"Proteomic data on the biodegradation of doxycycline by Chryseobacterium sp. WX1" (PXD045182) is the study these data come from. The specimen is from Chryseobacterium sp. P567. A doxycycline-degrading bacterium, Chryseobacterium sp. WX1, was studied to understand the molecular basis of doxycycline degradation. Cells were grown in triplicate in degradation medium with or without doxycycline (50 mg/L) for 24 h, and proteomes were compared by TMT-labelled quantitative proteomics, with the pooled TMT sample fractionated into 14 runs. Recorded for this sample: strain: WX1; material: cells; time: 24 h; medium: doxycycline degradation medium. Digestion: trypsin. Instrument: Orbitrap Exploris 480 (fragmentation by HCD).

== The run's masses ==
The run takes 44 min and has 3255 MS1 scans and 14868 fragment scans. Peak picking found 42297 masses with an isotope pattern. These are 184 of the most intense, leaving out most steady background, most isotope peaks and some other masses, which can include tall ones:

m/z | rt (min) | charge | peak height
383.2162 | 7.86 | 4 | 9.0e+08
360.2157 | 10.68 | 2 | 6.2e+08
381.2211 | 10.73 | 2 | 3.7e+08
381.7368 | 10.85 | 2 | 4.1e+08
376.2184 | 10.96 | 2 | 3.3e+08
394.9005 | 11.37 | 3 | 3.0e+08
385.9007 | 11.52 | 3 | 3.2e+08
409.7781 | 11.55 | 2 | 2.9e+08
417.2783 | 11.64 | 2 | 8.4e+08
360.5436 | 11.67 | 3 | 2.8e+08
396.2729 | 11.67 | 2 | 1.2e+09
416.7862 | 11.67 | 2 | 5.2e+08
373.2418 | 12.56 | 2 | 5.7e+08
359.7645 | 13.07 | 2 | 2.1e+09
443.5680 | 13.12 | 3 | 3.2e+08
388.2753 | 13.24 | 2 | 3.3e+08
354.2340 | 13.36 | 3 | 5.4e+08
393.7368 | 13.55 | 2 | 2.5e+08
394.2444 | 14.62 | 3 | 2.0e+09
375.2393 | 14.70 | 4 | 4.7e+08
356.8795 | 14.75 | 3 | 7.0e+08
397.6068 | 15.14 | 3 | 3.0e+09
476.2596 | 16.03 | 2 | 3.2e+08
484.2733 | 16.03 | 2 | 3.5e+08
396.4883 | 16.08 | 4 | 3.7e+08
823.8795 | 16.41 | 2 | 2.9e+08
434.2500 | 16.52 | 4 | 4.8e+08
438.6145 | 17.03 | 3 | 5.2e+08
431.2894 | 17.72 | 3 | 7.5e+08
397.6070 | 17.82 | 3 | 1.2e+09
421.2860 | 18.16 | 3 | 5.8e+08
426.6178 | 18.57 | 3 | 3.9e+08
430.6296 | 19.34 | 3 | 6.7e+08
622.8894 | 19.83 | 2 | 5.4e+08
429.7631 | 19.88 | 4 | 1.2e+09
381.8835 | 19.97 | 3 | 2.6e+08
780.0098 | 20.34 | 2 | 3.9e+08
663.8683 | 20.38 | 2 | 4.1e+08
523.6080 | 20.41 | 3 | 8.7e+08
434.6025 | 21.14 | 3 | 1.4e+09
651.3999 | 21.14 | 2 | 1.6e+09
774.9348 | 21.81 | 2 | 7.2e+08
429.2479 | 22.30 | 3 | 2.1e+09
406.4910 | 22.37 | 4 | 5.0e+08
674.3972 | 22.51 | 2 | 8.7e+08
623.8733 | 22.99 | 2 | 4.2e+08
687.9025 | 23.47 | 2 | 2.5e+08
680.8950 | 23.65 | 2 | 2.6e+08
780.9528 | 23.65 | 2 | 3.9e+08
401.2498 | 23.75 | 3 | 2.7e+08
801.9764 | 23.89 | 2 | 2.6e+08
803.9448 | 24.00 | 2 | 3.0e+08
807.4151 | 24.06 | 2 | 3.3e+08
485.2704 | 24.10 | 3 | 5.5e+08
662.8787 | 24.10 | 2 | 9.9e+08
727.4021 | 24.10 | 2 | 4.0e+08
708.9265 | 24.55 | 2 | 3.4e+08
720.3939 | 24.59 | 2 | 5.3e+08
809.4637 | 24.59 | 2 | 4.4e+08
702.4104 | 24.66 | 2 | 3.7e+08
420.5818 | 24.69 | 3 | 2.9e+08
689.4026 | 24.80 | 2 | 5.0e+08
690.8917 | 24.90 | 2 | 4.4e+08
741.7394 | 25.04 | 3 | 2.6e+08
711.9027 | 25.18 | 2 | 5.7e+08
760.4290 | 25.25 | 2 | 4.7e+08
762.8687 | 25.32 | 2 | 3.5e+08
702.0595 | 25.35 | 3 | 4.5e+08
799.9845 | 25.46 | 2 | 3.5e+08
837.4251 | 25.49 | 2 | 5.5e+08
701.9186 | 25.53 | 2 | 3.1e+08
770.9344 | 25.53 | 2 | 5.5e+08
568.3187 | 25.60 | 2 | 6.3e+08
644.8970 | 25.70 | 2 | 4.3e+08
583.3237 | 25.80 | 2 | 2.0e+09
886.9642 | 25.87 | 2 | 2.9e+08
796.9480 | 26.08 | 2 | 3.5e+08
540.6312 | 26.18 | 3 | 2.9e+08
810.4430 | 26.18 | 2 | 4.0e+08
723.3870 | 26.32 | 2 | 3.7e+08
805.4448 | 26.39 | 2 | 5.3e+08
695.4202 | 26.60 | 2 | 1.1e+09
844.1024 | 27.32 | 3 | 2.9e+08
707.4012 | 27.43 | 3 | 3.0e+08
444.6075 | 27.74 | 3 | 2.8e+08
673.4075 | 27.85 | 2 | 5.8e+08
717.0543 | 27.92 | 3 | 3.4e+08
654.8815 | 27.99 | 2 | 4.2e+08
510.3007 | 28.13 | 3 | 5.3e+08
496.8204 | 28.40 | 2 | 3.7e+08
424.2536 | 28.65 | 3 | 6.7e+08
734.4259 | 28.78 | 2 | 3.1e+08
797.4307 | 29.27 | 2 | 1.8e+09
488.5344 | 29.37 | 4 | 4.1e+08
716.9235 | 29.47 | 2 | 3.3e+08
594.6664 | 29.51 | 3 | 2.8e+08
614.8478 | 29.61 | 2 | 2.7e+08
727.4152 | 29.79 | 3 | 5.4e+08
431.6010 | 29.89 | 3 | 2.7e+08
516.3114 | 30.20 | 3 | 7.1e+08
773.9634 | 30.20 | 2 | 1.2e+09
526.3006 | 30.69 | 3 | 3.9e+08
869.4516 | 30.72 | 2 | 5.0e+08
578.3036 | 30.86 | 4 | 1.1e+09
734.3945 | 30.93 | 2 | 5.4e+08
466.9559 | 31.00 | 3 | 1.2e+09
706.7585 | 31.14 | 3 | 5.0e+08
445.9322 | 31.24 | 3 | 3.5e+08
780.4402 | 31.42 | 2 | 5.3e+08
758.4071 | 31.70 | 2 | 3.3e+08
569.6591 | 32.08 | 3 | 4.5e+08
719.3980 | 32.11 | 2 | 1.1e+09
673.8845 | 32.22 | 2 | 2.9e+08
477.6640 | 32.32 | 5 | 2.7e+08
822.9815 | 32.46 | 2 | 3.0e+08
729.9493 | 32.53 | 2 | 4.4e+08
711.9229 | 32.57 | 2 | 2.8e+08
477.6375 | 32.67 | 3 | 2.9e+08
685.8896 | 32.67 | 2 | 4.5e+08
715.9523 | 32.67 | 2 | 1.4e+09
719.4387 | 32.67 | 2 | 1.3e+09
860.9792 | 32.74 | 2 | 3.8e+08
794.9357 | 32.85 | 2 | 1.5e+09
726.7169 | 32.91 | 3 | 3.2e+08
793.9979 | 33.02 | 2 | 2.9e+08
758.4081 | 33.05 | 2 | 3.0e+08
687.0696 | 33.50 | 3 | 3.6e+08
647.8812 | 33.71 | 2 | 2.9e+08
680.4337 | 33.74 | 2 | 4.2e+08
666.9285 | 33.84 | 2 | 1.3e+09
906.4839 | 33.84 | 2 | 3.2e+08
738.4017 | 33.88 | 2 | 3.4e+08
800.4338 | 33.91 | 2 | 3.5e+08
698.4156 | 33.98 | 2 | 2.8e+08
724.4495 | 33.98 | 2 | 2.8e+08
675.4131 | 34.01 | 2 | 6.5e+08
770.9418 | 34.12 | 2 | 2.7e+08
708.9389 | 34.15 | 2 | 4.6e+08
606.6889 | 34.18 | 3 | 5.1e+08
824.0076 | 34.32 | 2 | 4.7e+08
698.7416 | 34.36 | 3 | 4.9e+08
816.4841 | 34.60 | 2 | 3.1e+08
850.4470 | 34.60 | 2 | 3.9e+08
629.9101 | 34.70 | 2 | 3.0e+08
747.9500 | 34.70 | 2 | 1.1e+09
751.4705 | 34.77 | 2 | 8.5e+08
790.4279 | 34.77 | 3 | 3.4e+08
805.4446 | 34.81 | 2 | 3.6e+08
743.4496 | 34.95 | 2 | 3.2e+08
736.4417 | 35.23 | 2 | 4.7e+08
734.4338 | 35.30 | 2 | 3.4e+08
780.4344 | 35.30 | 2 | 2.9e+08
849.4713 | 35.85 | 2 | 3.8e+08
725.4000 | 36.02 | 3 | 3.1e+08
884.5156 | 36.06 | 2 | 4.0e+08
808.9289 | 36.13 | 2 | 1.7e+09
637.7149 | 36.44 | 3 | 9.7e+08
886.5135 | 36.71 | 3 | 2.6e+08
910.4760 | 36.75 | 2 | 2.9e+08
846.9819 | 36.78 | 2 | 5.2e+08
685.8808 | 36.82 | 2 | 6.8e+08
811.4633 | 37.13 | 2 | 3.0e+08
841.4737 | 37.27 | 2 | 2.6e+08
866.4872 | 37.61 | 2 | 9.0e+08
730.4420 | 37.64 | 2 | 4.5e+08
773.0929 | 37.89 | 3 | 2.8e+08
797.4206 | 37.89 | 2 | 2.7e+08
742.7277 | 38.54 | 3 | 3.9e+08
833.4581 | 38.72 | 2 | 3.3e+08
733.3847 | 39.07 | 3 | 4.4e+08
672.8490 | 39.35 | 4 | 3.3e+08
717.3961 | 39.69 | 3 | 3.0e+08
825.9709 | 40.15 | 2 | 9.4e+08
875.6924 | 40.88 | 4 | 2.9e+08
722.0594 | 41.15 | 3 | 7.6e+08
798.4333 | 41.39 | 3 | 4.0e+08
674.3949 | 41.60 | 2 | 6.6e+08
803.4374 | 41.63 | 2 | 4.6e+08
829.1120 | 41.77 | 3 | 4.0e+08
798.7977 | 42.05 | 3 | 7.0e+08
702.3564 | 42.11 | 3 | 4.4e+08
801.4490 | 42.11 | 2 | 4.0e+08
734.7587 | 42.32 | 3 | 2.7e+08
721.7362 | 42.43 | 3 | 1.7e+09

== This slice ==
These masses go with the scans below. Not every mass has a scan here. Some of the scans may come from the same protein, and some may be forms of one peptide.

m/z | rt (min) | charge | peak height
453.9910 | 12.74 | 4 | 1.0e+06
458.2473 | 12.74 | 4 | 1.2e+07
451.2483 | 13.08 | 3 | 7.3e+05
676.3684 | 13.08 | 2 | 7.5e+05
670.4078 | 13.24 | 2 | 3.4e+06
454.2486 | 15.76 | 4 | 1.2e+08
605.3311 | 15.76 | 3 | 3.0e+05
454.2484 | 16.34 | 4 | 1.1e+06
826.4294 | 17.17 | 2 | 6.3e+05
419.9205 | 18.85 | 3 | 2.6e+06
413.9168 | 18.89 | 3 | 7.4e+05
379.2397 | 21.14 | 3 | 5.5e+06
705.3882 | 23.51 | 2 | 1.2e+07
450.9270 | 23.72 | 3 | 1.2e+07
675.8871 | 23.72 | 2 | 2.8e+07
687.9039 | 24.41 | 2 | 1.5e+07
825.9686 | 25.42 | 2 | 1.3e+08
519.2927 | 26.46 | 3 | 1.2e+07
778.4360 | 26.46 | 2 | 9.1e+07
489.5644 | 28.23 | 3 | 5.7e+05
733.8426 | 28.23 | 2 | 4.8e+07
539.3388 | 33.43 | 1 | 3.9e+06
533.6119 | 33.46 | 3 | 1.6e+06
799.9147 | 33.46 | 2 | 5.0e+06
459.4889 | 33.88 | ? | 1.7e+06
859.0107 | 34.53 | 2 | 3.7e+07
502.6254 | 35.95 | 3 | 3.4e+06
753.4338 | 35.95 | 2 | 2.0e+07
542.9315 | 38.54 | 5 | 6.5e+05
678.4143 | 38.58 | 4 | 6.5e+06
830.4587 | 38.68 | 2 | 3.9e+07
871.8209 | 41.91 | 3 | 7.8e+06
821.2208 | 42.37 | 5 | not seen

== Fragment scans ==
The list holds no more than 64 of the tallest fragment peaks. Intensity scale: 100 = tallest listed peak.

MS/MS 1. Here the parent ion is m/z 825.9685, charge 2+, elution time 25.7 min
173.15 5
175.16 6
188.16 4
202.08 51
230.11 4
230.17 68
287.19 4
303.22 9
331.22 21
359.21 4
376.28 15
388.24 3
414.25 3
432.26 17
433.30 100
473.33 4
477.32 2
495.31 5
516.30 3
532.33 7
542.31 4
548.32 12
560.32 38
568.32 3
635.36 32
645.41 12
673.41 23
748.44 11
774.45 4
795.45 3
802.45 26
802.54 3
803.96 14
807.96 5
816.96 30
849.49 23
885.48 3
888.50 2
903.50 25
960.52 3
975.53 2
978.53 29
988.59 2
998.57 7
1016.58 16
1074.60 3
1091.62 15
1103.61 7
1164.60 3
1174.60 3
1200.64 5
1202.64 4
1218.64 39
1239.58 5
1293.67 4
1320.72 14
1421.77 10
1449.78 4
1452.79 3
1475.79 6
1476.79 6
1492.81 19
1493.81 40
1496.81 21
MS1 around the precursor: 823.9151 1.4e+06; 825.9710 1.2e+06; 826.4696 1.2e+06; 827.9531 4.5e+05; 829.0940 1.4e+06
Leading candidate: [TMT6plex]-TTQIETISDGK[TMT6plex], 99%
Peak annotations: 230.11 = internal TQ; 230.17 = intact tag; 303.22 = a1; 331.22 = b1; 376.28 = y1; 414.25 = b2-H2O; 432.26 = b2; 433.30 = y2; 532.33 = a3; 542.31 = b3-H2O; 548.32 = y3; 560.32 = b3; 635.36 = y4; 645.41 = a4; 673.41 = b4; 748.44 = y5; 774.45 = a5; 802.45 = b5; 816.96 = parent-H2O(2+); 849.49 = y6; 885.48 = b6-H2O; 903.50 = b6; 960.52 = y7-H2O; 978.53 = y7; 988.59 = a7; 998.57 = b7-H2O; 1016.58 = b7; 1091.62 = y8; 1103.61 = b8; 1200.64 = b9-H2O; 1202.64 = y9-NH3; 1218.64 = b9; 1320.72 = y10

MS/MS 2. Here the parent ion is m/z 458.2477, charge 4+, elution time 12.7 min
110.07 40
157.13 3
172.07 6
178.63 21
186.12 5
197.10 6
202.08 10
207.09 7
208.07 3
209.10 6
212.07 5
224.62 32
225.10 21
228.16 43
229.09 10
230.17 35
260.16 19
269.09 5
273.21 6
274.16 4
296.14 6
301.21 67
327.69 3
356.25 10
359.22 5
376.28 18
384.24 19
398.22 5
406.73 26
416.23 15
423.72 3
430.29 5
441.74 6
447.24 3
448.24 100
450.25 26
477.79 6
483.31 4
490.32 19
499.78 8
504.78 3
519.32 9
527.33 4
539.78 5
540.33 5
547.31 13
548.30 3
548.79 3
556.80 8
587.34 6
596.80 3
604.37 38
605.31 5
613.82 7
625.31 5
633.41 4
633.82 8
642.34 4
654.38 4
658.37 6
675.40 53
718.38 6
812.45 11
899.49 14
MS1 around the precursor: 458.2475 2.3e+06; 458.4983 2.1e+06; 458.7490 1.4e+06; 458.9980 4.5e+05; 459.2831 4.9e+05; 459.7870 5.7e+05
Leading candidate: [TMT6plex]-AM[Oxidation]VGNNVSHANNK[TMT6plex], 99%
Peak annotations: 110.07 = H immonium; 172.07 = internal GN; 197.10 = internal SH-CO; 207.09 = internal SH-H2O; 209.10 = internal HA; 225.10 = internal SH; 229.09 = internal NN; 230.17 = intact tag; 273.21 = a1; 296.14 = internal SHA; 301.21 = b1; 376.28 = y1; 384.24 = b2-CH4SO; 398.22 = y5-NH3(2+); 406.73 = y5(2+); 441.74 = y6-NH3(2+); 448.24 = b2; 450.25 = y6(2+); 483.31 = b3-CH4SO; 490.32 = y2; 499.78 = y7(2+); 519.32 = a3; 540.33 = b4-CH4SO; 547.31 = b3; 548.30 = y8-NH3(2+); 556.80 = y8(2+); 587.34 = y3-NH3; 604.37 = y3; 605.31 = y9-NH3(2+); 613.82 = y9(2+); 633.82 = y10-NH3(2+); 642.34 = y10(2+); 654.38 = b5-CH4SO; 658.37 = y4-NH3; 675.40 = y4; 718.38 = b5; 812.45 = y5; 899.49 = y6

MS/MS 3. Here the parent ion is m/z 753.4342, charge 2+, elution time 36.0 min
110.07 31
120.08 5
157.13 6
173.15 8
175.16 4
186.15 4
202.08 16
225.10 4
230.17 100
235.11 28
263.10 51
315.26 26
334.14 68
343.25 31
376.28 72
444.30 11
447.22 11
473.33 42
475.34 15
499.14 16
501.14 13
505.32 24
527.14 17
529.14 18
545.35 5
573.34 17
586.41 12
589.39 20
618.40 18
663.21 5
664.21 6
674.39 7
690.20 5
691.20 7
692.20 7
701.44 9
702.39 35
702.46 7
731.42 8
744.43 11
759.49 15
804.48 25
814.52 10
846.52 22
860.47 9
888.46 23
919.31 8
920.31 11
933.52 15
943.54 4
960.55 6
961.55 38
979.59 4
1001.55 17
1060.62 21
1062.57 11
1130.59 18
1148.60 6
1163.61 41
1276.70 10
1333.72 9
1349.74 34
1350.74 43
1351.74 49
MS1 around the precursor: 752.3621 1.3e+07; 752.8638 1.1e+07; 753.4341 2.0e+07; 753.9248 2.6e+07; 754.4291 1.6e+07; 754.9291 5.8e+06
Leading candidate: [TMT6plex]-ITEEWLEK[TMT6plex], 99%
Peak annotations: 230.17 = intact tag; 315.26 = a1; 343.25 = b1; 376.28 = y1; 444.30 = b2; 505.32 = y2; 545.35 = a3; 573.34 = b3; 618.40 = y3; 674.39 = a4; 702.39 = b4; 744.43 = parent-H2O(2+); 804.48 = y4; 860.47 = a5; 888.46 = b5; 933.52 = y5; 1001.55 = b6; 1062.57 = y6; 1130.59 = b7; 1163.61 = y7

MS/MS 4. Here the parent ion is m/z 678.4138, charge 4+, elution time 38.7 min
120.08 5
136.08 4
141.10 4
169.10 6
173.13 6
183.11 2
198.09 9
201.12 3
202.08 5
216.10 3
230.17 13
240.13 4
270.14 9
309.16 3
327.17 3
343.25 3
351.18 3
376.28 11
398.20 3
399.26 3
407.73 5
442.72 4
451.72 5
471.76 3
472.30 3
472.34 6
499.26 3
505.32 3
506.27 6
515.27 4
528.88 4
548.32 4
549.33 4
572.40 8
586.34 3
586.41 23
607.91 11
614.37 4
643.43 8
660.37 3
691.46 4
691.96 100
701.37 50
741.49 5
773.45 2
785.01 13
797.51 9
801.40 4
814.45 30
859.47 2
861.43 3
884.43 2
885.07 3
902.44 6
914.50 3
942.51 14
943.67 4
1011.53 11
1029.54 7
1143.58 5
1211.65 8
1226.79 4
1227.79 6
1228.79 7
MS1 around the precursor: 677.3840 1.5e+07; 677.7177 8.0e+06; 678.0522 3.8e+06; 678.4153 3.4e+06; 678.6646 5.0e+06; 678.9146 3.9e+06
Leading candidate: [TMT6plex]-IENDIQSISVPAASIK[TMT6plex]PIK[TMT6plex], 99%
Peak annotations: 141.10 = internal PA-CO; 169.10 = internal PA; 173.13 = internal SI-CO; 183.11 = internal SI-H2O; 198.09 = internal QS-H2O; 201.12 = internal SI; 216.10 = internal QS; 230.17 = intact tag; 240.13 = internal PAA; 327.17 = internal PAAS; 343.25 = b1; 376.28 = y1; 472.30 = b2; 472.34 = y4(2+); 528.88 = y5(2+); 572.40 = y6(2+); 586.34 = b3; 586.41 = y3; 607.91 = y7(2+); 643.43 = y8(2+); 691.96 = y9(2+); 701.37 = b4; 741.49 = y10(2+); 785.01 = y11(2+); 797.51 = internal PAASIK[TMT6plex]; 814.45 = b5; 885.07 = y13(2+); 942.51 = b6; 943.67 = y4; 1011.53 = b7-H2O; 1029.54 = b7; 1211.65 = b9-H2O

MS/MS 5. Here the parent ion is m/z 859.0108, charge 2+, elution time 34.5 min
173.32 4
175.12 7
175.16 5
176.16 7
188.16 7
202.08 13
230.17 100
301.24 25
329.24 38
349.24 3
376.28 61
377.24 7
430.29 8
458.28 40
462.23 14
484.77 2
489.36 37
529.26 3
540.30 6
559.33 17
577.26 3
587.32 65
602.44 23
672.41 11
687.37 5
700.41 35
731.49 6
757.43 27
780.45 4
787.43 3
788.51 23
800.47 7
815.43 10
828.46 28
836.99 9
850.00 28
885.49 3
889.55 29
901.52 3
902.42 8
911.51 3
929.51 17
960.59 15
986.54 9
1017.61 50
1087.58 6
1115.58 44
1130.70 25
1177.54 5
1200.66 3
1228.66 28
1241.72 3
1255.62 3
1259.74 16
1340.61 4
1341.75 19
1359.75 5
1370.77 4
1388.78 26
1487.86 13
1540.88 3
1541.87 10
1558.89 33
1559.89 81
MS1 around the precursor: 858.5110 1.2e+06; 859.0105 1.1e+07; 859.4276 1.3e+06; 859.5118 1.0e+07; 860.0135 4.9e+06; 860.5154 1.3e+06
Leading candidate: [TMT6plex]-VEELGATGEILK[TMT6plex], 99%
Peak annotations: 230.17 = intact tag; 301.24 = a1; 329.24 = b1; 376.28 = y1; 430.29 = a2; 458.28 = b2; 489.36 = y2; 559.33 = a3; 587.32 = b3; 602.44 = y3; 672.41 = a4; 700.41 = b4; 731.49 = y4; 757.43 = b5; 788.51 = y5; 800.47 = a6; 828.46 = b6; 850.00 = parent-H2O(2+); 889.55 = y6; 901.52 = a7; 911.51 = b7-H2O; 929.51 = b7; 960.59 = y7; 986.54 = b8; 1017.61 = y8; 1087.58 = a9; 1115.58 = b9; 1130.70 = y9; 1200.66 = a10; 1228.66 = b10; 1241.72 = y10-H2O; 1259.74 = y10; 1341.75 = b11; 1370.77 = y11-H2O; 1388.78 = y11

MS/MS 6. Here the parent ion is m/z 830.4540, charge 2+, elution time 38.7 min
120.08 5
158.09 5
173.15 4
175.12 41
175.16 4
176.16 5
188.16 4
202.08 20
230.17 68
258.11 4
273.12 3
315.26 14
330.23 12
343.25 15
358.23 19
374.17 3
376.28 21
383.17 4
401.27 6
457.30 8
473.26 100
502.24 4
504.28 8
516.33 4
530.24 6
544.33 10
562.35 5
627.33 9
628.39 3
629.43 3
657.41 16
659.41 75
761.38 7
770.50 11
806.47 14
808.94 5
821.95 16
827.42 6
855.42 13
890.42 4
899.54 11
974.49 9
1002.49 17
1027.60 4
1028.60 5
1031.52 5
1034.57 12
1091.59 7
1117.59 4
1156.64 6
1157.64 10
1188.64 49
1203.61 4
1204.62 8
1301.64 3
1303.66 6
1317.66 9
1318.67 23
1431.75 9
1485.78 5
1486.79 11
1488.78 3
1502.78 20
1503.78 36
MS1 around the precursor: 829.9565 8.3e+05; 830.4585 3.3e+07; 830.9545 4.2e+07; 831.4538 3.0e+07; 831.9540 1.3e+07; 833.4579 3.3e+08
Leading candidate: [TMT6plex]-INSILEQELTDR, 90%
Peak annotations: 158.09 = y1-NH3; 175.12 = y1; 230.17 = intact tag; 273.12 = y2-NH3; 315.26 = a1; 343.25 = b1; 374.17 = y3-NH3; 457.30 = b2; 504.28 = y4; 516.33 = a3; 544.33 = b3; 657.41 = b4; 761.38 = y6; 770.50 = b5; 821.95 = parent-NH3(2+); 890.42 = y7; 899.54 = b6; 1027.60 = b7; 1156.64 = b8; 1203.61 = y10; 1317.66 = y11

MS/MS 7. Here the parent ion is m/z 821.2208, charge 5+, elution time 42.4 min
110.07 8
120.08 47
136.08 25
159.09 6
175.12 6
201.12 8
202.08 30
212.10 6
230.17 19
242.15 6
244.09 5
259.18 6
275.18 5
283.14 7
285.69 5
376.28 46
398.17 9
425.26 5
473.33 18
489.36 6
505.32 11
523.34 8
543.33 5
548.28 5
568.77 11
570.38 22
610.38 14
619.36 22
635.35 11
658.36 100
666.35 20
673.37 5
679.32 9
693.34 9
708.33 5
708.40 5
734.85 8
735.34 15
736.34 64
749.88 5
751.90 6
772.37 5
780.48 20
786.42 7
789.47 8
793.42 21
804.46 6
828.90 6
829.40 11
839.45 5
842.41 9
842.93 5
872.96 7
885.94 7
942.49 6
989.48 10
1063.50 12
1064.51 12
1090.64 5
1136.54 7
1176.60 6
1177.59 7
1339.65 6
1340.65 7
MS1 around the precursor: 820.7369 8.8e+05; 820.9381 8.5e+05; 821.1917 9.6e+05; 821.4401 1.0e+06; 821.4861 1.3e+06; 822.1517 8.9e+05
Leading candidate: [TMT6plex]-IMTMDLHADQIQGFFEIPVDHLYASTIFVDHIR, 25%
Peak annotations: 110.07 = H immonium; 120.08 = F immonium; 136.08 = Y immonium; 175.12 = y1; 230.17 = intact tag; 425.26 = y3; 693.34 = b10(2+); 749.88 = b11(2+); 786.42 = y6; 842.41 = b13(2+); 989.48 = b15(2+); 1176.60 = y30(3+)

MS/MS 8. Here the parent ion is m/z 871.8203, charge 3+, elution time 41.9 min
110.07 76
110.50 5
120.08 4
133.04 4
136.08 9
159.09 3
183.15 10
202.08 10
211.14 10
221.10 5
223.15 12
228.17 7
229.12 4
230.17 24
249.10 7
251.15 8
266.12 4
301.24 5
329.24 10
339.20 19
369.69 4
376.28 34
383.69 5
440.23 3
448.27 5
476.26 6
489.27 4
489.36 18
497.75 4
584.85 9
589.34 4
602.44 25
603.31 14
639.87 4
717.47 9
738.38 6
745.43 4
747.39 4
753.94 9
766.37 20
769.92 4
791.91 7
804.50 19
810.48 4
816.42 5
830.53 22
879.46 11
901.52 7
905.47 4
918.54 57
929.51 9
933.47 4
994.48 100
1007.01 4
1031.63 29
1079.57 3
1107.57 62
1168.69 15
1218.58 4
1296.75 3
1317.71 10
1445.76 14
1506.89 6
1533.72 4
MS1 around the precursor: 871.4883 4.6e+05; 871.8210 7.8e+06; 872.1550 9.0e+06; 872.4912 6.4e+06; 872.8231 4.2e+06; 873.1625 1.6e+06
Leading candidate: [TMT6plex]-VC[Carbamidomethyl]NYIDIPLQHINSDLLK[TMT6plex], 99%
Peak annotations: 110.07 = H immonium; 133.04 = C(cam) immonium; 136.08 = Y immonium; 183.15 = internal IP-CO; 211.14 = internal IP; 223.15 = internal HI-CO; 229.12 = internal ID; 230.17 = intact tag; 251.15 = internal HI; 266.12 = internal QH; 301.24 = a1; 329.24 = b1; 339.20 = internal PLQ; 376.28 = y1; 476.26 = internal PLQH; 489.27 = b2; 489.36 = y2; 584.85 = y8(2+); 589.34 = internal PLQHI; 602.44 = y3; 603.31 = b3; 639.87 = y9-H2O(2+); 717.47 = y4; 738.38 = a4; 745.43 = y11-NH3(2+); 753.94 = y11(2+); 766.37 = b4; 791.91 = b11(2+); 804.50 = y5; 810.48 = y12(2+); 879.46 = b5; 901.52 = y6-NH3; 918.54 = y6; 994.48 = b6; 1031.63 = y7; 1079.57 = a7; 1107.57 = b7; 1168.69 = y8; 1296.75 = y9; 1317.71 = b9; 1445.76 = b10; 1506.89 = y11

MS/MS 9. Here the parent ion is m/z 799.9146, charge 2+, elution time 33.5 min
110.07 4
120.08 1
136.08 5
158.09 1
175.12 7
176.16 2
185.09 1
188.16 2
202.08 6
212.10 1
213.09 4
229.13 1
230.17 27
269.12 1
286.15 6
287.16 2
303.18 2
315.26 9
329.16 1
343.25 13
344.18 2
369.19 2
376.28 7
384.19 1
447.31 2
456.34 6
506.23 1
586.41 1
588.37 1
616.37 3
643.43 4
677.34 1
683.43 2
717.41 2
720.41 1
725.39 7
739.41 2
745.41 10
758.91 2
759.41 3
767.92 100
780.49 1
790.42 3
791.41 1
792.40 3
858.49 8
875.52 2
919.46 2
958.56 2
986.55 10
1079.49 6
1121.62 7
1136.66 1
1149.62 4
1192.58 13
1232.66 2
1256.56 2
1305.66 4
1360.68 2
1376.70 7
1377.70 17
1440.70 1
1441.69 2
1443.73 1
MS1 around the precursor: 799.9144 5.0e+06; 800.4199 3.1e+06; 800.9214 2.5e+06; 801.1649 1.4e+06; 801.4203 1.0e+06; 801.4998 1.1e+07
Leading candidate: [TMT6plex]-ILC[Carbamidomethyl]ELQYM[Oxidation]QR, 99%
Peak annotations: 136.08 = Y immonium; 158.09 = y1-NH3; 175.12 = y1; 230.17 = intact tag; 286.15 = y2-NH3; 303.18 = y2; 315.26 = a1; 343.25 = b1; 456.34 = b2; 588.37 = a3; 616.37 = b3; 677.34 = y5-CH4SO; 717.41 = a4; 745.41 = b4; 767.92 = parent-CH4SO(2+); 790.42 = y6-CH4SO; 858.49 = b5; 919.46 = y7-CH4SO; 958.56 = a6; 986.55 = b6; 1079.49 = y8-CH4SO; 1121.62 = a7; 1149.62 = b7; 1192.58 = y9-CH4SO; 1232.66 = b8-CH4SO

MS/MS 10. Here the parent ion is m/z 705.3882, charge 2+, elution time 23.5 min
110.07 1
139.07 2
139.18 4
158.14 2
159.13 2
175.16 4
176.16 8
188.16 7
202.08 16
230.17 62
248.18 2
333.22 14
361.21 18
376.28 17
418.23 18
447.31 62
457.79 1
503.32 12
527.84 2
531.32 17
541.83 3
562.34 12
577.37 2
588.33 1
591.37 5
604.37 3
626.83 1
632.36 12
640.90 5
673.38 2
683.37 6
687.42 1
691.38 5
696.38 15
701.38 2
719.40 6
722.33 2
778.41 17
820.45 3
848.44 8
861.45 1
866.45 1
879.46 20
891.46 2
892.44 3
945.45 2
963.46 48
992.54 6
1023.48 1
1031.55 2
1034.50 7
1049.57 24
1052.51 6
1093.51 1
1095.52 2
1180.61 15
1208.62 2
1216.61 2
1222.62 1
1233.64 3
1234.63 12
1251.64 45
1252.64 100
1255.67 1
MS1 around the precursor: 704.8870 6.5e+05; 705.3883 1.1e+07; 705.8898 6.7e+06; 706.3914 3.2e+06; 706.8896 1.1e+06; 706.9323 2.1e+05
Leading candidate: [TMT6plex]-MGLTSEDAK[TMT6plex], 99%
Peak annotations: 230.17 = intact tag; 333.22 = a1; 361.21 = b1; 376.28 = y1; 418.23 = b2; 447.31 = y2; 503.32 = a3; 531.32 = b3; 562.34 = y3; 604.37 = a4; 632.36 = b4; 691.38 = y4; 696.38 = parent-H2O(2+); 701.38 = b5-H2O; 719.40 = b5; 778.41 = y5; 848.44 = b6; 861.45 = y6-H2O; 879.46 = y6; 945.45 = b7-H2O; 963.46 = b7; 992.54 = y7; 1031.55 = y8-H2O; 1034.50 = b8; 1049.57 = y8

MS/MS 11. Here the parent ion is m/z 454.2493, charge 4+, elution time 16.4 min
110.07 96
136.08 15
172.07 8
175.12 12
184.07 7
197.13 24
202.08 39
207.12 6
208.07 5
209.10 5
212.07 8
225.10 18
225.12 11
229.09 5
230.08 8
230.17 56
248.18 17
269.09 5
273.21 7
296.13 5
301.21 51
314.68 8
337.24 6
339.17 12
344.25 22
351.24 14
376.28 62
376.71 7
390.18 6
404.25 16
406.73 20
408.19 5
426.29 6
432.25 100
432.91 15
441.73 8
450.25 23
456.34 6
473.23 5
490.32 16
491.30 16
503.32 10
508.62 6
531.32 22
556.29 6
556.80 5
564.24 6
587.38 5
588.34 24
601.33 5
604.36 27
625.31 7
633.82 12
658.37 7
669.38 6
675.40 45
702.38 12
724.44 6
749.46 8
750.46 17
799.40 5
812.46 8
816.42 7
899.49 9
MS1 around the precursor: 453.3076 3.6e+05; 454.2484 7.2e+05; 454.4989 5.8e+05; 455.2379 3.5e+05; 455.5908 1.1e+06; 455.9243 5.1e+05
Relative to scan 2, this peptide measures about 15.99 Da lighter. Shared peaks include scan 2's y2, y3, y4, y5, y5(2+), y6, y6(2+) and y8(2+). Moved by the same mass: that scan's b2 to 432.25, b3 to 531.32, b5 to 702.38.
Leading candidate: [TMT6plex]-AMVGNNVSHANNK[TMT6plex], 99%
Peak annotations: 110.07 = H immonium; 172.07 = internal GN; 209.10 = internal HA; 225.10 = internal SH; 229.09 = internal NN; 230.17 = intact tag; 273.21 = a1; 296.13 = internal SHA; 301.21 = b1; 376.28 = y1; 404.25 = a2; 406.73 = y5(2+); 432.25 = b2; 441.73 = y6-NH3(2+); 450.25 = y6(2+); 490.32 = y2; 503.32 = a3; 531.32 = b3; 556.80 = y8(2+); 588.34 = b4; 604.36 = y3; 633.82 = y10-NH3(2+); 658.37 = y4-NH3; 675.40 = y4; 702.38 = b5; 799.40 = b6-NH3; 812.46 = y5; 816.42 = b6; 899.49 = y6

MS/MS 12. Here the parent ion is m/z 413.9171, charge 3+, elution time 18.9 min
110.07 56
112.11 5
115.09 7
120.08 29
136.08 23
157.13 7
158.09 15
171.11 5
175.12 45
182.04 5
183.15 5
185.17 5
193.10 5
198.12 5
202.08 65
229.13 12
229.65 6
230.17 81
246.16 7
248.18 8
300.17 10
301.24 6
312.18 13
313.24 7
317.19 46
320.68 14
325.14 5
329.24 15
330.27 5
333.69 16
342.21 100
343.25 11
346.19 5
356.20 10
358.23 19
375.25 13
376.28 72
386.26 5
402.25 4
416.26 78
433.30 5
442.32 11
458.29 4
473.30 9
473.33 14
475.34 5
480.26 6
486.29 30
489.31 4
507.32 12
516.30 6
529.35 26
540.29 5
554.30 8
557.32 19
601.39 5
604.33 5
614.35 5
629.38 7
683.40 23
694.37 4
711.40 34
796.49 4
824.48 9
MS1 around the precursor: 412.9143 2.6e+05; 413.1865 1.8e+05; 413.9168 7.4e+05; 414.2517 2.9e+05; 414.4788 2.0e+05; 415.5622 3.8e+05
Leading candidate: [TMT6plex]-QQAT[Dehydrated]AIVAAR, 90%
Peak annotations: 158.09 = y1-NH3; 175.12 = y1; 229.13 = y2-NH3; 230.17 = intact tag; 246.16 = y2; 300.17 = y3-NH3; 317.19 = y3; 358.23 = b1; 416.26 = y4; 458.29 = a2; 486.29 = b2; 529.35 = y5; 540.29 = b3-NH3; 557.32 = b3; 683.40 = a5; 694.37 = b5-NH3; 711.40 = b5; 796.49 = a6; 824.48 = b6

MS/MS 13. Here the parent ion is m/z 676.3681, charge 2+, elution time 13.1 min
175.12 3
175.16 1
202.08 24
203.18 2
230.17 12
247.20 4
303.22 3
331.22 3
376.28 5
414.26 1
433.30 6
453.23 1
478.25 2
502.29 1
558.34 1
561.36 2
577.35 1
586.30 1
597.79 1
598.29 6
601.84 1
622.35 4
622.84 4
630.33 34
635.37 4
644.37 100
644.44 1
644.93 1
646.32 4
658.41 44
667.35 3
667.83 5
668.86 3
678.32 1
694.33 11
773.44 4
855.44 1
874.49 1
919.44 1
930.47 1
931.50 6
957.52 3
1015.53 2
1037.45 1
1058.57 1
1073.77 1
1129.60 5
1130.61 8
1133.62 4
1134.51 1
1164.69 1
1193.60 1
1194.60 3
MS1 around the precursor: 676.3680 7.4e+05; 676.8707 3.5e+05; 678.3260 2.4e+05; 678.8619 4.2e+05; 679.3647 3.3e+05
Leading candidate: [TMT6plex]-TM[Oxidation]TDPQGK[TMT6plex], 99%
Peak annotations: 230.17 = intact tag; 303.22 = a1; 331.22 = b1; 376.28 = y1; 414.26 = b2-CH4SO; 433.30 = y2; 478.25 = b2; 561.36 = y3; 630.33 = b4-CH4SO; 644.37 = parent-CH4SO(2+); 658.41 = y4; 694.33 = b4; 773.44 = y5; 855.44 = b6-CH4SO; 874.49 = y6; 919.44 = b6; 957.52 = y7-CH4SO

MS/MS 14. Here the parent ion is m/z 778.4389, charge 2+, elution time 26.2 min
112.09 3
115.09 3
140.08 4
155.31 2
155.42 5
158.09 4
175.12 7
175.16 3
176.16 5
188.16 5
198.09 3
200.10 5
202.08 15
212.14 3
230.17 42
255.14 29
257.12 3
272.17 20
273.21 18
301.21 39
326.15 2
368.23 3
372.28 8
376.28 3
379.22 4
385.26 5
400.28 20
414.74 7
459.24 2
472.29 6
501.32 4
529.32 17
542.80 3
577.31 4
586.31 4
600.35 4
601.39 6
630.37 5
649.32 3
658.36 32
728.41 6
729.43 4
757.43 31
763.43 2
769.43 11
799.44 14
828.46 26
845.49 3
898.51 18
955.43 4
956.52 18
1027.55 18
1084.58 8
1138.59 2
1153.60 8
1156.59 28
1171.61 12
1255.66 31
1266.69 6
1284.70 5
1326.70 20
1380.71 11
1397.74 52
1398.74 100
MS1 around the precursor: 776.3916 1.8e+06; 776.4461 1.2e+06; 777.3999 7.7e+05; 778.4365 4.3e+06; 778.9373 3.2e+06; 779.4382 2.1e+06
Leading candidate: [TMT6plex]-AVEEVAQQSLPR, 99%
Peak annotations: 112.09 = R-NH3 immonium; 158.09 = y1-NH3; 175.12 = y1; 200.10 = internal AQ; 230.17 = intact tag; 255.14 = y2-NH3; 257.12 = internal QQ; 272.17 = y2; 273.21 = a1; 301.21 = b1; 368.23 = y3-NH3; 372.28 = a2; 385.26 = y3; 400.28 = b2; 472.29 = y4; 501.32 = a3; 529.32 = b3; 600.35 = y5; 630.37 = a4; 658.36 = b4; 728.41 = y6; 729.43 = a5; 757.43 = b5; 769.43 = parent-H2O(2+); 799.44 = y7; 828.46 = b6; 898.51 = y8; 956.52 = b7; 1027.55 = y9; 1084.58 = b8; 1138.59 = y10-H2O; 1153.60 = b9-H2O; 1156.59 = y10; 1171.61 = b9; 1255.66 = y11; 1266.69 = b10-H2O; 1284.70 = b10

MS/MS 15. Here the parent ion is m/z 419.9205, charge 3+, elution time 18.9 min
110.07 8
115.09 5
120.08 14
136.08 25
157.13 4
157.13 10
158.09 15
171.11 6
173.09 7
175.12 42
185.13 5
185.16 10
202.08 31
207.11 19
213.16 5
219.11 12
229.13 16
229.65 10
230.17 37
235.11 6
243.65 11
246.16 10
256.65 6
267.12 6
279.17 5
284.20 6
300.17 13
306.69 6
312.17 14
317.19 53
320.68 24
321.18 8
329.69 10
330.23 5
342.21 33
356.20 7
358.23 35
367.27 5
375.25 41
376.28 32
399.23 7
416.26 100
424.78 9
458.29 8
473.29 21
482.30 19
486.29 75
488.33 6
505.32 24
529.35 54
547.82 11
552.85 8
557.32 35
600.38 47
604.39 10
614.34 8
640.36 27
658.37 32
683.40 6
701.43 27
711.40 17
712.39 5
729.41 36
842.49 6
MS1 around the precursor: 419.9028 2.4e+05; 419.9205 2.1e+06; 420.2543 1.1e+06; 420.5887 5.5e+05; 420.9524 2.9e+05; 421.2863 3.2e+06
Compared with scan 12, the neutral mass is about 18.01 Da heavier. Recurring here: that scan's b1, b2, b3, y1, y2, y3, y4 and y5. Shifted by that mass: scan 12's b5 to 729.41, b6 to 842.49.
Leading candidate: [TMT6plex]-QQATAIVAAR, 99%
Peak annotations: 157.13 = internal AI-CO; 158.09 = y1-NH3; 171.11 = internal VA; 173.09 = internal AT; 175.12 = y1; 185.13 = internal AI; 185.16 = internal IV-CO; 213.16 = internal IV; 229.13 = y2-NH3; 230.17 = intact tag; 246.16 = y2; 284.20 = internal AIV; 300.17 = y3-NH3; 317.19 = y3; 330.23 = a1; 358.23 = b1; 399.23 = y4-NH3; 416.26 = y4; 458.29 = a2; 486.29 = b2; 529.35 = y5; 557.32 = b3; 600.38 = y6; 640.36 = b4-H2O; 658.37 = b4; 701.43 = y7; 711.40 = b5-H2O; 729.41 = b5; 842.49 = b6

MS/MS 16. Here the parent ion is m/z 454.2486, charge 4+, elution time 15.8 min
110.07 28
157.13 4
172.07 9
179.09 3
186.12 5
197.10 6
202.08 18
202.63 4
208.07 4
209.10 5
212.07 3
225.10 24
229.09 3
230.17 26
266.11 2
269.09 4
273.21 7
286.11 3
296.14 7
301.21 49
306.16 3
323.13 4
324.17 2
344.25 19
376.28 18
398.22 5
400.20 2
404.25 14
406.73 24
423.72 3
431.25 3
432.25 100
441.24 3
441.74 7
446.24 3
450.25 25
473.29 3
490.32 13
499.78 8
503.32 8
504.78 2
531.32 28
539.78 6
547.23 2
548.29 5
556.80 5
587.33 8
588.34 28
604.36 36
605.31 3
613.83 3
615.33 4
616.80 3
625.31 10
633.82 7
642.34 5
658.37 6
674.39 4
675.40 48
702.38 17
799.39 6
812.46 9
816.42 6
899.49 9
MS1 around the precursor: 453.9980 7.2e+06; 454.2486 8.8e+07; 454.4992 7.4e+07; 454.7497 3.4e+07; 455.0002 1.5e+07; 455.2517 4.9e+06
The same precursor as scan 11. Recurring here: that scan's y2, y3, y4, y5, y5(2+), y6, y6(2+) and y8(2+).
Leading candidate: [TMT6plex]-AMVGNNVSHANNK[TMT6plex], 99%
Peak annotations: 110.07 = H immonium; 172.07 = internal GN; 197.10 = internal SH-CO; 209.10 = internal HA; 225.10 = internal SH; 229.09 = internal NN; 230.17 = intact tag; 273.21 = a1; 286.11 = internal GNN; 296.14 = internal SHA; 301.21 = b1; 306.16 = internal VSH-H2O; 324.17 = internal VSH; 376.28 = y1; 398.22 = y5-NH3(2+); 404.25 = a2; 406.73 = y5(2+); 432.25 = b2; 441.24 = y6-H2O(2+); 441.74 = y6-NH3(2+); 450.25 = y6(2+); 473.29 = y2-NH3; 490.32 = y2; 499.78 = y7(2+); 503.32 = a3; 531.32 = b3; 548.29 = y8-NH3(2+); 556.80 = y8(2+); 587.33 = y3-NH3; 588.34 = b4; 604.36 = y3; 605.31 = y9-NH3(2+); 613.83 = y9(2+); 633.82 = y10-NH3(2+); 642.34 = y10(2+); 658.37 = y4-NH3; 674.39 = a5; 675.40 = y4; 702.38 = b5; 799.39 = b6-NH3; 812.46 = y5; 816.42 = b6; 899.49 = y6

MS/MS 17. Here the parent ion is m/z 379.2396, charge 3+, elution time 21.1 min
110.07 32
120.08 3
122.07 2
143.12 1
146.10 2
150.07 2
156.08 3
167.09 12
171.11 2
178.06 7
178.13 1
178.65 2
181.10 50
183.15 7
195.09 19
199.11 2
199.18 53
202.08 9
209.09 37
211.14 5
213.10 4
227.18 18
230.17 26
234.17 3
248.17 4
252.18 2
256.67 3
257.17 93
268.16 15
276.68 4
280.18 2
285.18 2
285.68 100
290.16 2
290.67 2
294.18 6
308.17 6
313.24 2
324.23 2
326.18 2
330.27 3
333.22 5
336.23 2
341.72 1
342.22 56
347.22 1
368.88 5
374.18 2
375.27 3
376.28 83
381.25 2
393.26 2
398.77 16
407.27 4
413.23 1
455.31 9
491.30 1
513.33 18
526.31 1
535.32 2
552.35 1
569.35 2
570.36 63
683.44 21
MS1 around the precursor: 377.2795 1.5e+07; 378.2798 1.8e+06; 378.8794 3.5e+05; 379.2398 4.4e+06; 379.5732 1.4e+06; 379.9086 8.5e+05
Leading candidate: unassigned

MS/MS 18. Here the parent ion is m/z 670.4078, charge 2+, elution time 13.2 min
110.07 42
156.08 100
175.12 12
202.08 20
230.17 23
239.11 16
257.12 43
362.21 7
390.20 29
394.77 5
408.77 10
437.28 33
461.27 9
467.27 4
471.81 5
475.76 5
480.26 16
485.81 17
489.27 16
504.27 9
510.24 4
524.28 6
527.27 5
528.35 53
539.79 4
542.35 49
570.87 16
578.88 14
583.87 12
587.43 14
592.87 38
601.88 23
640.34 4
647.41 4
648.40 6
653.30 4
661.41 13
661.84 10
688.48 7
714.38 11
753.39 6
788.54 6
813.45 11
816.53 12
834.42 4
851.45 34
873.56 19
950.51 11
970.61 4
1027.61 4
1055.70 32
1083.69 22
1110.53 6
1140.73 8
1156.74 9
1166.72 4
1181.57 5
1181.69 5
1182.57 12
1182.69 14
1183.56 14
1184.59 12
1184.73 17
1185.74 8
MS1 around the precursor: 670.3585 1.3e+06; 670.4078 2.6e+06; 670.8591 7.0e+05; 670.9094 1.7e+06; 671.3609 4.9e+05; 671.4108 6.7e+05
Leading candidate: [TMT6plex]-K[TMT6plex]TQGPITH, 99%
Peak annotations: 110.07 = H immonium; 156.08 = y1; 230.17 = intact tag; 239.11 = y2-H2O; 257.12 = y2; 437.28 = b4(2+); 467.27 = y4; 485.81 = b5(2+); 524.28 = y5; 542.35 = b6(2+); 583.87 = b7-H2O(2+); 587.43 = b1; 592.87 = b7(2+); 661.41 = parent-H2O(2+); 688.48 = b2; 753.39 = y7; 788.54 = a3; 816.53 = b3; 873.56 = b4; 970.61 = b5; 1055.70 = a6; 1083.69 = b6; 1166.72 = b7-H2O

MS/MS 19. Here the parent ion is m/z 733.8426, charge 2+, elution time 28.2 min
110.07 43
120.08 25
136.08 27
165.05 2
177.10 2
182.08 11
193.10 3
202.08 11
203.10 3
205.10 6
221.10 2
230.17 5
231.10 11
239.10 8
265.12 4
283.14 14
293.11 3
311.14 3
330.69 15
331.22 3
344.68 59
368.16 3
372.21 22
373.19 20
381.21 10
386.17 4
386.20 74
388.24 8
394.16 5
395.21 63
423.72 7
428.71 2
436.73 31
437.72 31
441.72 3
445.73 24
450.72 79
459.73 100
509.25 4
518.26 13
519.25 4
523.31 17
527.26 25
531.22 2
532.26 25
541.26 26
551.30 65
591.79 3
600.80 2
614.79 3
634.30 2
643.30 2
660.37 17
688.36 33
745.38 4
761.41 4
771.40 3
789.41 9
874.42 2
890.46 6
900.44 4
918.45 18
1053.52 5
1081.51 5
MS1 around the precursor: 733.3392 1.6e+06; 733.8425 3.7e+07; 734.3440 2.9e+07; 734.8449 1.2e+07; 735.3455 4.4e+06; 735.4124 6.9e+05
Leading candidate: [TMT6plex]-TGYHTEYFGY, 99%
Peak annotations: 110.07 = H immonium; 120.08 = F immonium; 136.08 = Y immonium; 177.10 = internal FG-CO; 182.08 = y1; 203.10 = internal TE-CO; 205.10 = internal FG; 230.17 = intact tag; 231.10 = internal TE; 239.10 = y2; 265.12 = internal EY-CO; 283.14 = internal YF-CO; 293.11 = internal EY; 311.14 = internal YF; 331.22 = b1; 368.16 = y3-H2O; 386.17 = y3; 386.20 = b5-H2O(2+); 388.24 = b2; 394.16 = internal TEY; 395.21 = b5(2+); 450.72 = b6-H2O(2+); 459.73 = b6(2+); 523.31 = a3; 531.22 = y8-H2O(2+); 532.26 = b7-H2O(2+); 541.26 = b7(2+); 551.30 = b3; 614.79 = b8(2+); 634.30 = b9-H2O(2+); 643.30 = b9(2+); 660.37 = a4; 688.36 = b4; 761.41 = a5; 771.40 = b5-H2O; 789.41 = b5; 890.46 = a6; 900.44 = b6-H2O; 918.45 = b6; 1053.52 = a7; 1081.51 = b7

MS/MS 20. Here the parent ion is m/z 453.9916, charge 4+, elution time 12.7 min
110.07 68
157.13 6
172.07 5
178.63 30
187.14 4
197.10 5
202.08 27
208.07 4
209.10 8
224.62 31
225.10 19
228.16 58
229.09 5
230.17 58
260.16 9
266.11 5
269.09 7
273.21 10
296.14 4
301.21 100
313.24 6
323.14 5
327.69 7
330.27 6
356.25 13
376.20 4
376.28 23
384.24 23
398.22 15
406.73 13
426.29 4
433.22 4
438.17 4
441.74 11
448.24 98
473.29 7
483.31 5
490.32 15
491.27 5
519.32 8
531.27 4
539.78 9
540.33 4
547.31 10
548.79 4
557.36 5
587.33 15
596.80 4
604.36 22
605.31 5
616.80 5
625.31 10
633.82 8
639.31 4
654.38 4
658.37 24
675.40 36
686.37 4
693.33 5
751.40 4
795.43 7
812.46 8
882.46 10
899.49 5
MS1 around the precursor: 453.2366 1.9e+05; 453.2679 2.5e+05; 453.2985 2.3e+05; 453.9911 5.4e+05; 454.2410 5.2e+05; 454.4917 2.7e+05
Leading candidate: [TMT6plex]-AM[Oxidation]VGNNVSHAN[Ammonia-loss]NK[TMT6plex], 15%; alternatively [TMT6plex]-AM[Oxidation]VGNN[Ammonia-loss]VSHANNK[TMT6plex], 15%; alternatively [TMT6plex]-AM[Oxidation]VGN[Ammonia-loss]NVSHANNK[TMT6plex], 15%
Peak annotations for the leading candidate: 110.07 = H immonium; 172.07 = internal GN; 197.10 = internal SH-CO; 209.10 = internal HA; 225.10 = internal SH; 229.09 = internal NN; 230.17 = intact tag; 273.21 = a1; 296.14 = internal SHA; 301.21 = b1; 376.28 = y1; 384.24 = b2-CH4SO; 398.22 = y5(2+); 433.22 = y6-NH3(2+); 441.74 = y6(2+); 448.24 = b2; 473.29 = y2-NH3; 483.31 = b3-CH4SO; 490.32 = y2; 491.27 = y7(2+); 519.32 = a3; 539.78 = y8-NH3(2+); 540.33 = b4-CH4SO; 547.31 = b3; 587.33 = y3; 596.80 = y9-NH3(2+); 605.31 = y9(2+); 625.31 = y10-NH3(2+); 633.82 = y10(2+); 654.38 = b5-CH4SO; 658.37 = y4; 795.43 = y5; 882.46 = y6

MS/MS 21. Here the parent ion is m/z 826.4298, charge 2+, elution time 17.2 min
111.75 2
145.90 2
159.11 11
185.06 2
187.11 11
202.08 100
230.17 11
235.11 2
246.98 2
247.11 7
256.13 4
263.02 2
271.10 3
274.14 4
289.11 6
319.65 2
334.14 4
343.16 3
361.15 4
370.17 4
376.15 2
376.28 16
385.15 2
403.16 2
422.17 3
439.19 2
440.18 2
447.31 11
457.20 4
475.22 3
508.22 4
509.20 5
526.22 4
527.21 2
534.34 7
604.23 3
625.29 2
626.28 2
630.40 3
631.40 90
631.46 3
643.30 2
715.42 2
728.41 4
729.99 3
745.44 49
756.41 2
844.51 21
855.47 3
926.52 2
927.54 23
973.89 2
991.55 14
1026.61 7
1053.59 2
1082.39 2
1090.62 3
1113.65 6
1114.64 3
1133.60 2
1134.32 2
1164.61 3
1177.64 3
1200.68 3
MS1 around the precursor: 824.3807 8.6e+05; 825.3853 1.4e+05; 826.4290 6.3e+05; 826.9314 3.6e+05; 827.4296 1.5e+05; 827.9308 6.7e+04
Leading candidate: SVSNSSVM[Oxidation]VNPSAK[TMT6plex], 99%
Peak annotations: 159.11 = a2; 187.11 = b2; 230.17 = intact tag; 247.11 = internal VM[Oxidation]; 256.13 = b3-H2O; 271.10 = internal SNS-H2O; 274.14 = b3; 289.11 = internal SNS; 334.14 = internal SVM[Oxidation]; 361.15 = internal M[Oxidation]VN; 370.17 = b4-H2O; 376.15 = internal SNSS; 376.28 = y1; 447.31 = y2; 457.20 = b5-H2O; 475.22 = b5; 534.34 = y3; 631.40 = y4; 643.30 = b7-H2O; 728.41 = y5-NH3; 745.44 = y5; 844.51 = y6; 927.54 = y7-CH4SO; 991.55 = y7; 1026.61 = y8-CH4SO; 1090.62 = y8; 1113.65 = y9-CH4SO; 1177.64 = y9; 1200.68 = y10-CH4SO

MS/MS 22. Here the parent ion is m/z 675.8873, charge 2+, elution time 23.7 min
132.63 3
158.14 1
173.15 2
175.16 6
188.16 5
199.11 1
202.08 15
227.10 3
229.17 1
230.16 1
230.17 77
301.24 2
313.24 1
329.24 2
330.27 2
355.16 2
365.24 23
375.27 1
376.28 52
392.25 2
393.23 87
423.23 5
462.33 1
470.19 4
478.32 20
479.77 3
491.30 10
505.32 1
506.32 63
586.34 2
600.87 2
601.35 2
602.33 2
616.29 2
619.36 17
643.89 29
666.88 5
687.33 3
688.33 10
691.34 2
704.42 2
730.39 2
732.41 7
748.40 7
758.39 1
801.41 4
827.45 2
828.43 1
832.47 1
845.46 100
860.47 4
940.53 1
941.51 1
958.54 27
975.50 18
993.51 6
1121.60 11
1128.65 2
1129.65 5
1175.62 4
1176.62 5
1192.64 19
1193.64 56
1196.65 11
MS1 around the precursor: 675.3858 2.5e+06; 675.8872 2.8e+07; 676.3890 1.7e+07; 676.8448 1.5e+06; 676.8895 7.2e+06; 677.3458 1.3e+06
Leading candidate: [TMT6plex]-YLPEQDK[TMT6plex], 99%
Peak annotations: 199.11 = internal PE-CO; 227.10 = internal PE; 230.17 = intact tag; 355.16 = internal PEQ; 365.24 = a1; 376.28 = y1; 393.23 = b1; 423.23 = y5(2+); 470.19 = internal PEQD; 478.32 = a2; 479.77 = y6(2+); 491.30 = y2; 506.32 = b2; 601.35 = y3-H2O; 602.33 = y3-NH3; 619.36 = y3; 666.88 = parent-H2O(2+); 704.42 = a4; 730.39 = y4-H2O; 732.41 = b4; 748.40 = y4; 827.45 = y5-H2O; 828.43 = y5-NH3; 832.47 = a5; 845.46 = y5; 860.47 = b5; 940.53 = y6-H2O; 941.51 = y6-NH3; 958.54 = y6; 975.50 = b6

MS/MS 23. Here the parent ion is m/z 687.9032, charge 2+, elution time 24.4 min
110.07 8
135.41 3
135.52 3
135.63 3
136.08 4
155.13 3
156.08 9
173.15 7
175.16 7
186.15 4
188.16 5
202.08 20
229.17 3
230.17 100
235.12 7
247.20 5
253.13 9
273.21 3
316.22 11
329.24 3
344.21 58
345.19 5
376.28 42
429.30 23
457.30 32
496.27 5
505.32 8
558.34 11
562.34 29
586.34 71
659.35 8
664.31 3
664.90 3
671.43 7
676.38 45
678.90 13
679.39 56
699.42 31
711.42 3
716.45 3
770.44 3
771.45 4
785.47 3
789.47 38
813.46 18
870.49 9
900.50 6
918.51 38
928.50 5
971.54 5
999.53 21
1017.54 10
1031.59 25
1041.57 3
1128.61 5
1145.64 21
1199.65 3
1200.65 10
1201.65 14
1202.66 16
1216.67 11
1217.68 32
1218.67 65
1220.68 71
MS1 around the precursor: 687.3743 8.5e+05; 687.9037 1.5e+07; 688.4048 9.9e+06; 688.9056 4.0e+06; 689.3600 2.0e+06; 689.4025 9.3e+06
Leading candidate: [TMT6plex]-DQIINGEK[TMT6plex], 99%
Peak annotations: 230.17 = intact tag; 345.19 = b1; 376.28 = y1; 505.32 = y2; 558.34 = a3; 562.34 = y3; 586.34 = b3; 659.35 = y4-NH3; 671.43 = a4; 676.38 = y4; 678.90 = parent-H2O(2+); 679.39 = parent-NH3(2+); 699.42 = b4; 785.47 = a5; 789.47 = y5; 813.46 = b5; 870.49 = b6; 971.54 = a7; 999.53 = b7

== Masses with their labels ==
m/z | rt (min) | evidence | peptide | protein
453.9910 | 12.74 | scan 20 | [TMT6plex]-AM[Oxidation]VGNNVSHAN[Ammonia-loss]NK[TMT6plex] (only a guess) | rpmB, if the peptide is right
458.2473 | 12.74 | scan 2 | [TMT6plex]-AM[Oxidation]VGNNVSHANNK[TMT6plex] | rpmB
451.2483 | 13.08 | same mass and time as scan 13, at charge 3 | [TMT6plex]-TM[Oxidation]TDPQGK[TMT6plex] | Uncharacterized protein (A0A411DJ26)
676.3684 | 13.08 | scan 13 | [TMT6plex]-TM[Oxidation]TDPQGK[TMT6plex] | Uncharacterized protein (A0A411DJ26)
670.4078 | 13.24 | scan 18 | [TMT6plex]-K[TMT6plex]TQGPITH | Uncharacterized protein (A0A411DJ26)
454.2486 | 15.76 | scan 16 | [TMT6plex]-AMVGNNVSHANNK[TMT6plex] | rpmB
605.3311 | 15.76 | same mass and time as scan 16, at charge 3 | [TMT6plex]-AMVGNNVSHANNK[TMT6plex] | rpmB
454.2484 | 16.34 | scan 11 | [TMT6plex]-AMVGNNVSHANNK[TMT6plex] | rpmB
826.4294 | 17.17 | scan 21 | SVSNSSVM[Oxidation]VNPSAK[TMT6plex] | Uncharacterized protein (A0A411DJ26)
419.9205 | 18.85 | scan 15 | [TMT6plex]-QQATAIVAAR | SPFH domain-containing protein (A0A5R9PM51)
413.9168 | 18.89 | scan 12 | [TMT6plex]-QQAT[Dehydrated]AIVAAR | SPFH domain-containing protein (A0A5R9PM51)
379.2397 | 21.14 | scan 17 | unknown | -
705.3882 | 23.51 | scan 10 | [TMT6plex]-MGLTSEDAK[TMT6plex] | Efflux RND transporter permease subunit (A0A411DK92)
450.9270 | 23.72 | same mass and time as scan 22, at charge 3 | [TMT6plex]-YLPEQDK[TMT6plex] | rpmB
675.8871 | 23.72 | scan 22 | [TMT6plex]-YLPEQDK[TMT6plex] | rpmB
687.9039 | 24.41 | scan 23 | [TMT6plex]-DQIINGEK[TMT6plex] | Efflux RND transporter permease subunit (A0A411DK92)
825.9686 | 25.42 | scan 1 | [TMT6plex]-TTQIETISDGK[TMT6plex] | Uncharacterized protein (A0A411DJ26)
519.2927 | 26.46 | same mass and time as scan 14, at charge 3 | [TMT6plex]-AVEEVAQQSLPR | Efflux RND transporter permease subunit (A0A411DK92)
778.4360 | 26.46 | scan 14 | [TMT6plex]-AVEEVAQQSLPR | Efflux RND transporter permease subunit (A0A411DK92)
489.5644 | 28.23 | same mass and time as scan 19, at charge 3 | [TMT6plex]-TGYHTEYFGY | paaI
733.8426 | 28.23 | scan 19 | [TMT6plex]-TGYHTEYFGY | paaI
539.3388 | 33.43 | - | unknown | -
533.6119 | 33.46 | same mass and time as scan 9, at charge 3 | [TMT6plex]-ILC[Carbamidomethyl]ELQYM[Oxidation]QR | paaI
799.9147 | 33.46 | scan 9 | [TMT6plex]-ILC[Carbamidomethyl]ELQYM[Oxidation]QR | paaI
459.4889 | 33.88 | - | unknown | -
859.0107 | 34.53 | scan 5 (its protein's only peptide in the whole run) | [TMT6plex]-VEELGATGEILK[TMT6plex] | fabG (rests on one peptide)
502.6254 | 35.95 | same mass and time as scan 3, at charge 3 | [TMT6plex]-ITEEWLEK[TMT6plex] | Uncharacterized protein (A0A411DT48)
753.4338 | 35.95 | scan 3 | [TMT6plex]-ITEEWLEK[TMT6plex] | Uncharacterized protein (A0A411DT48)
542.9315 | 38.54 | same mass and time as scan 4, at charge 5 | [TMT6plex]-IENDIQSISVPAASIK[TMT6plex]PIK[TMT6plex] | Uncharacterized protein (A0A411DT48)
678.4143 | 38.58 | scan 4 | [TMT6plex]-IENDIQSISVPAASIK[TMT6plex]PIK[TMT6plex] | Uncharacterized protein (A0A411DT48)
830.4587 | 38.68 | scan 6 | [TMT6plex]-INSILEQELTDR | SPFH domain-containing protein (A0A5R9PM51)
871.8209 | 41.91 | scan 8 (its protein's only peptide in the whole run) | [TMT6plex]-VC[Carbamidomethyl]NYIDIPLQHINSDLLK[TMT6plex] | rimO (rests on one peptide)
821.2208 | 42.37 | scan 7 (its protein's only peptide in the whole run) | [TMT6plex]-IMTMDLHADQIQGFFEIPVDHLYASTIFVDHIR (only a guess) | ribose-phosphate diphosphokinase (A0A411DRL4), if the peptide is right (rests on one peptide)

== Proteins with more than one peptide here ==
- Scans 1, 13, 18 and 21: 4 peptides of Uncharacterized protein (EU348_03895, A0A411DJ26, Chryseobacterium indologenes). These scans cover residues 84-91, 282-289, 319-329 and 336-349 of its 349 residues.
- Scans 2, 11, 16 and 22: 2 peptides of Large ribosomal subunit protein bL28 (rpmB, A0A1Z3W4J5, Chryseobacterium indologenes). These scans cover residues 12-24 and 39-45 of its 80 residues. Scan 20 may belong here too.
- Scans 3 and 4: 2 peptides of Uncharacterized protein (EU348_21090, A0A411DT48, Chryseobacterium indologenes). These scans cover residues 36-62 of its 137 residues.
- Scans 6, 12 and 15: 2 peptides of SPFH domain-containing protein (EG352_02365, A0A5R9PM51, Chryseobacterium indologenes). These scans cover residues 179-190 and 220-229 of its 288 residues.
- Scans 9 and 19: 2 peptides of Phenylacetate-CoA oxygenase subunit PaaI (paaI, A0A411DSI0, Chryseobacterium indologenes). These scans cover residues 223-242 of its 249 residues.
- Scans 10, 14 and 23: 3 peptides of Efflux RND transporter permease subunit (EU348_06050, A0A411DK92, Chryseobacterium indologenes). These scans cover residues 140-148, 599-606 and 845-856 of its 1060 residues.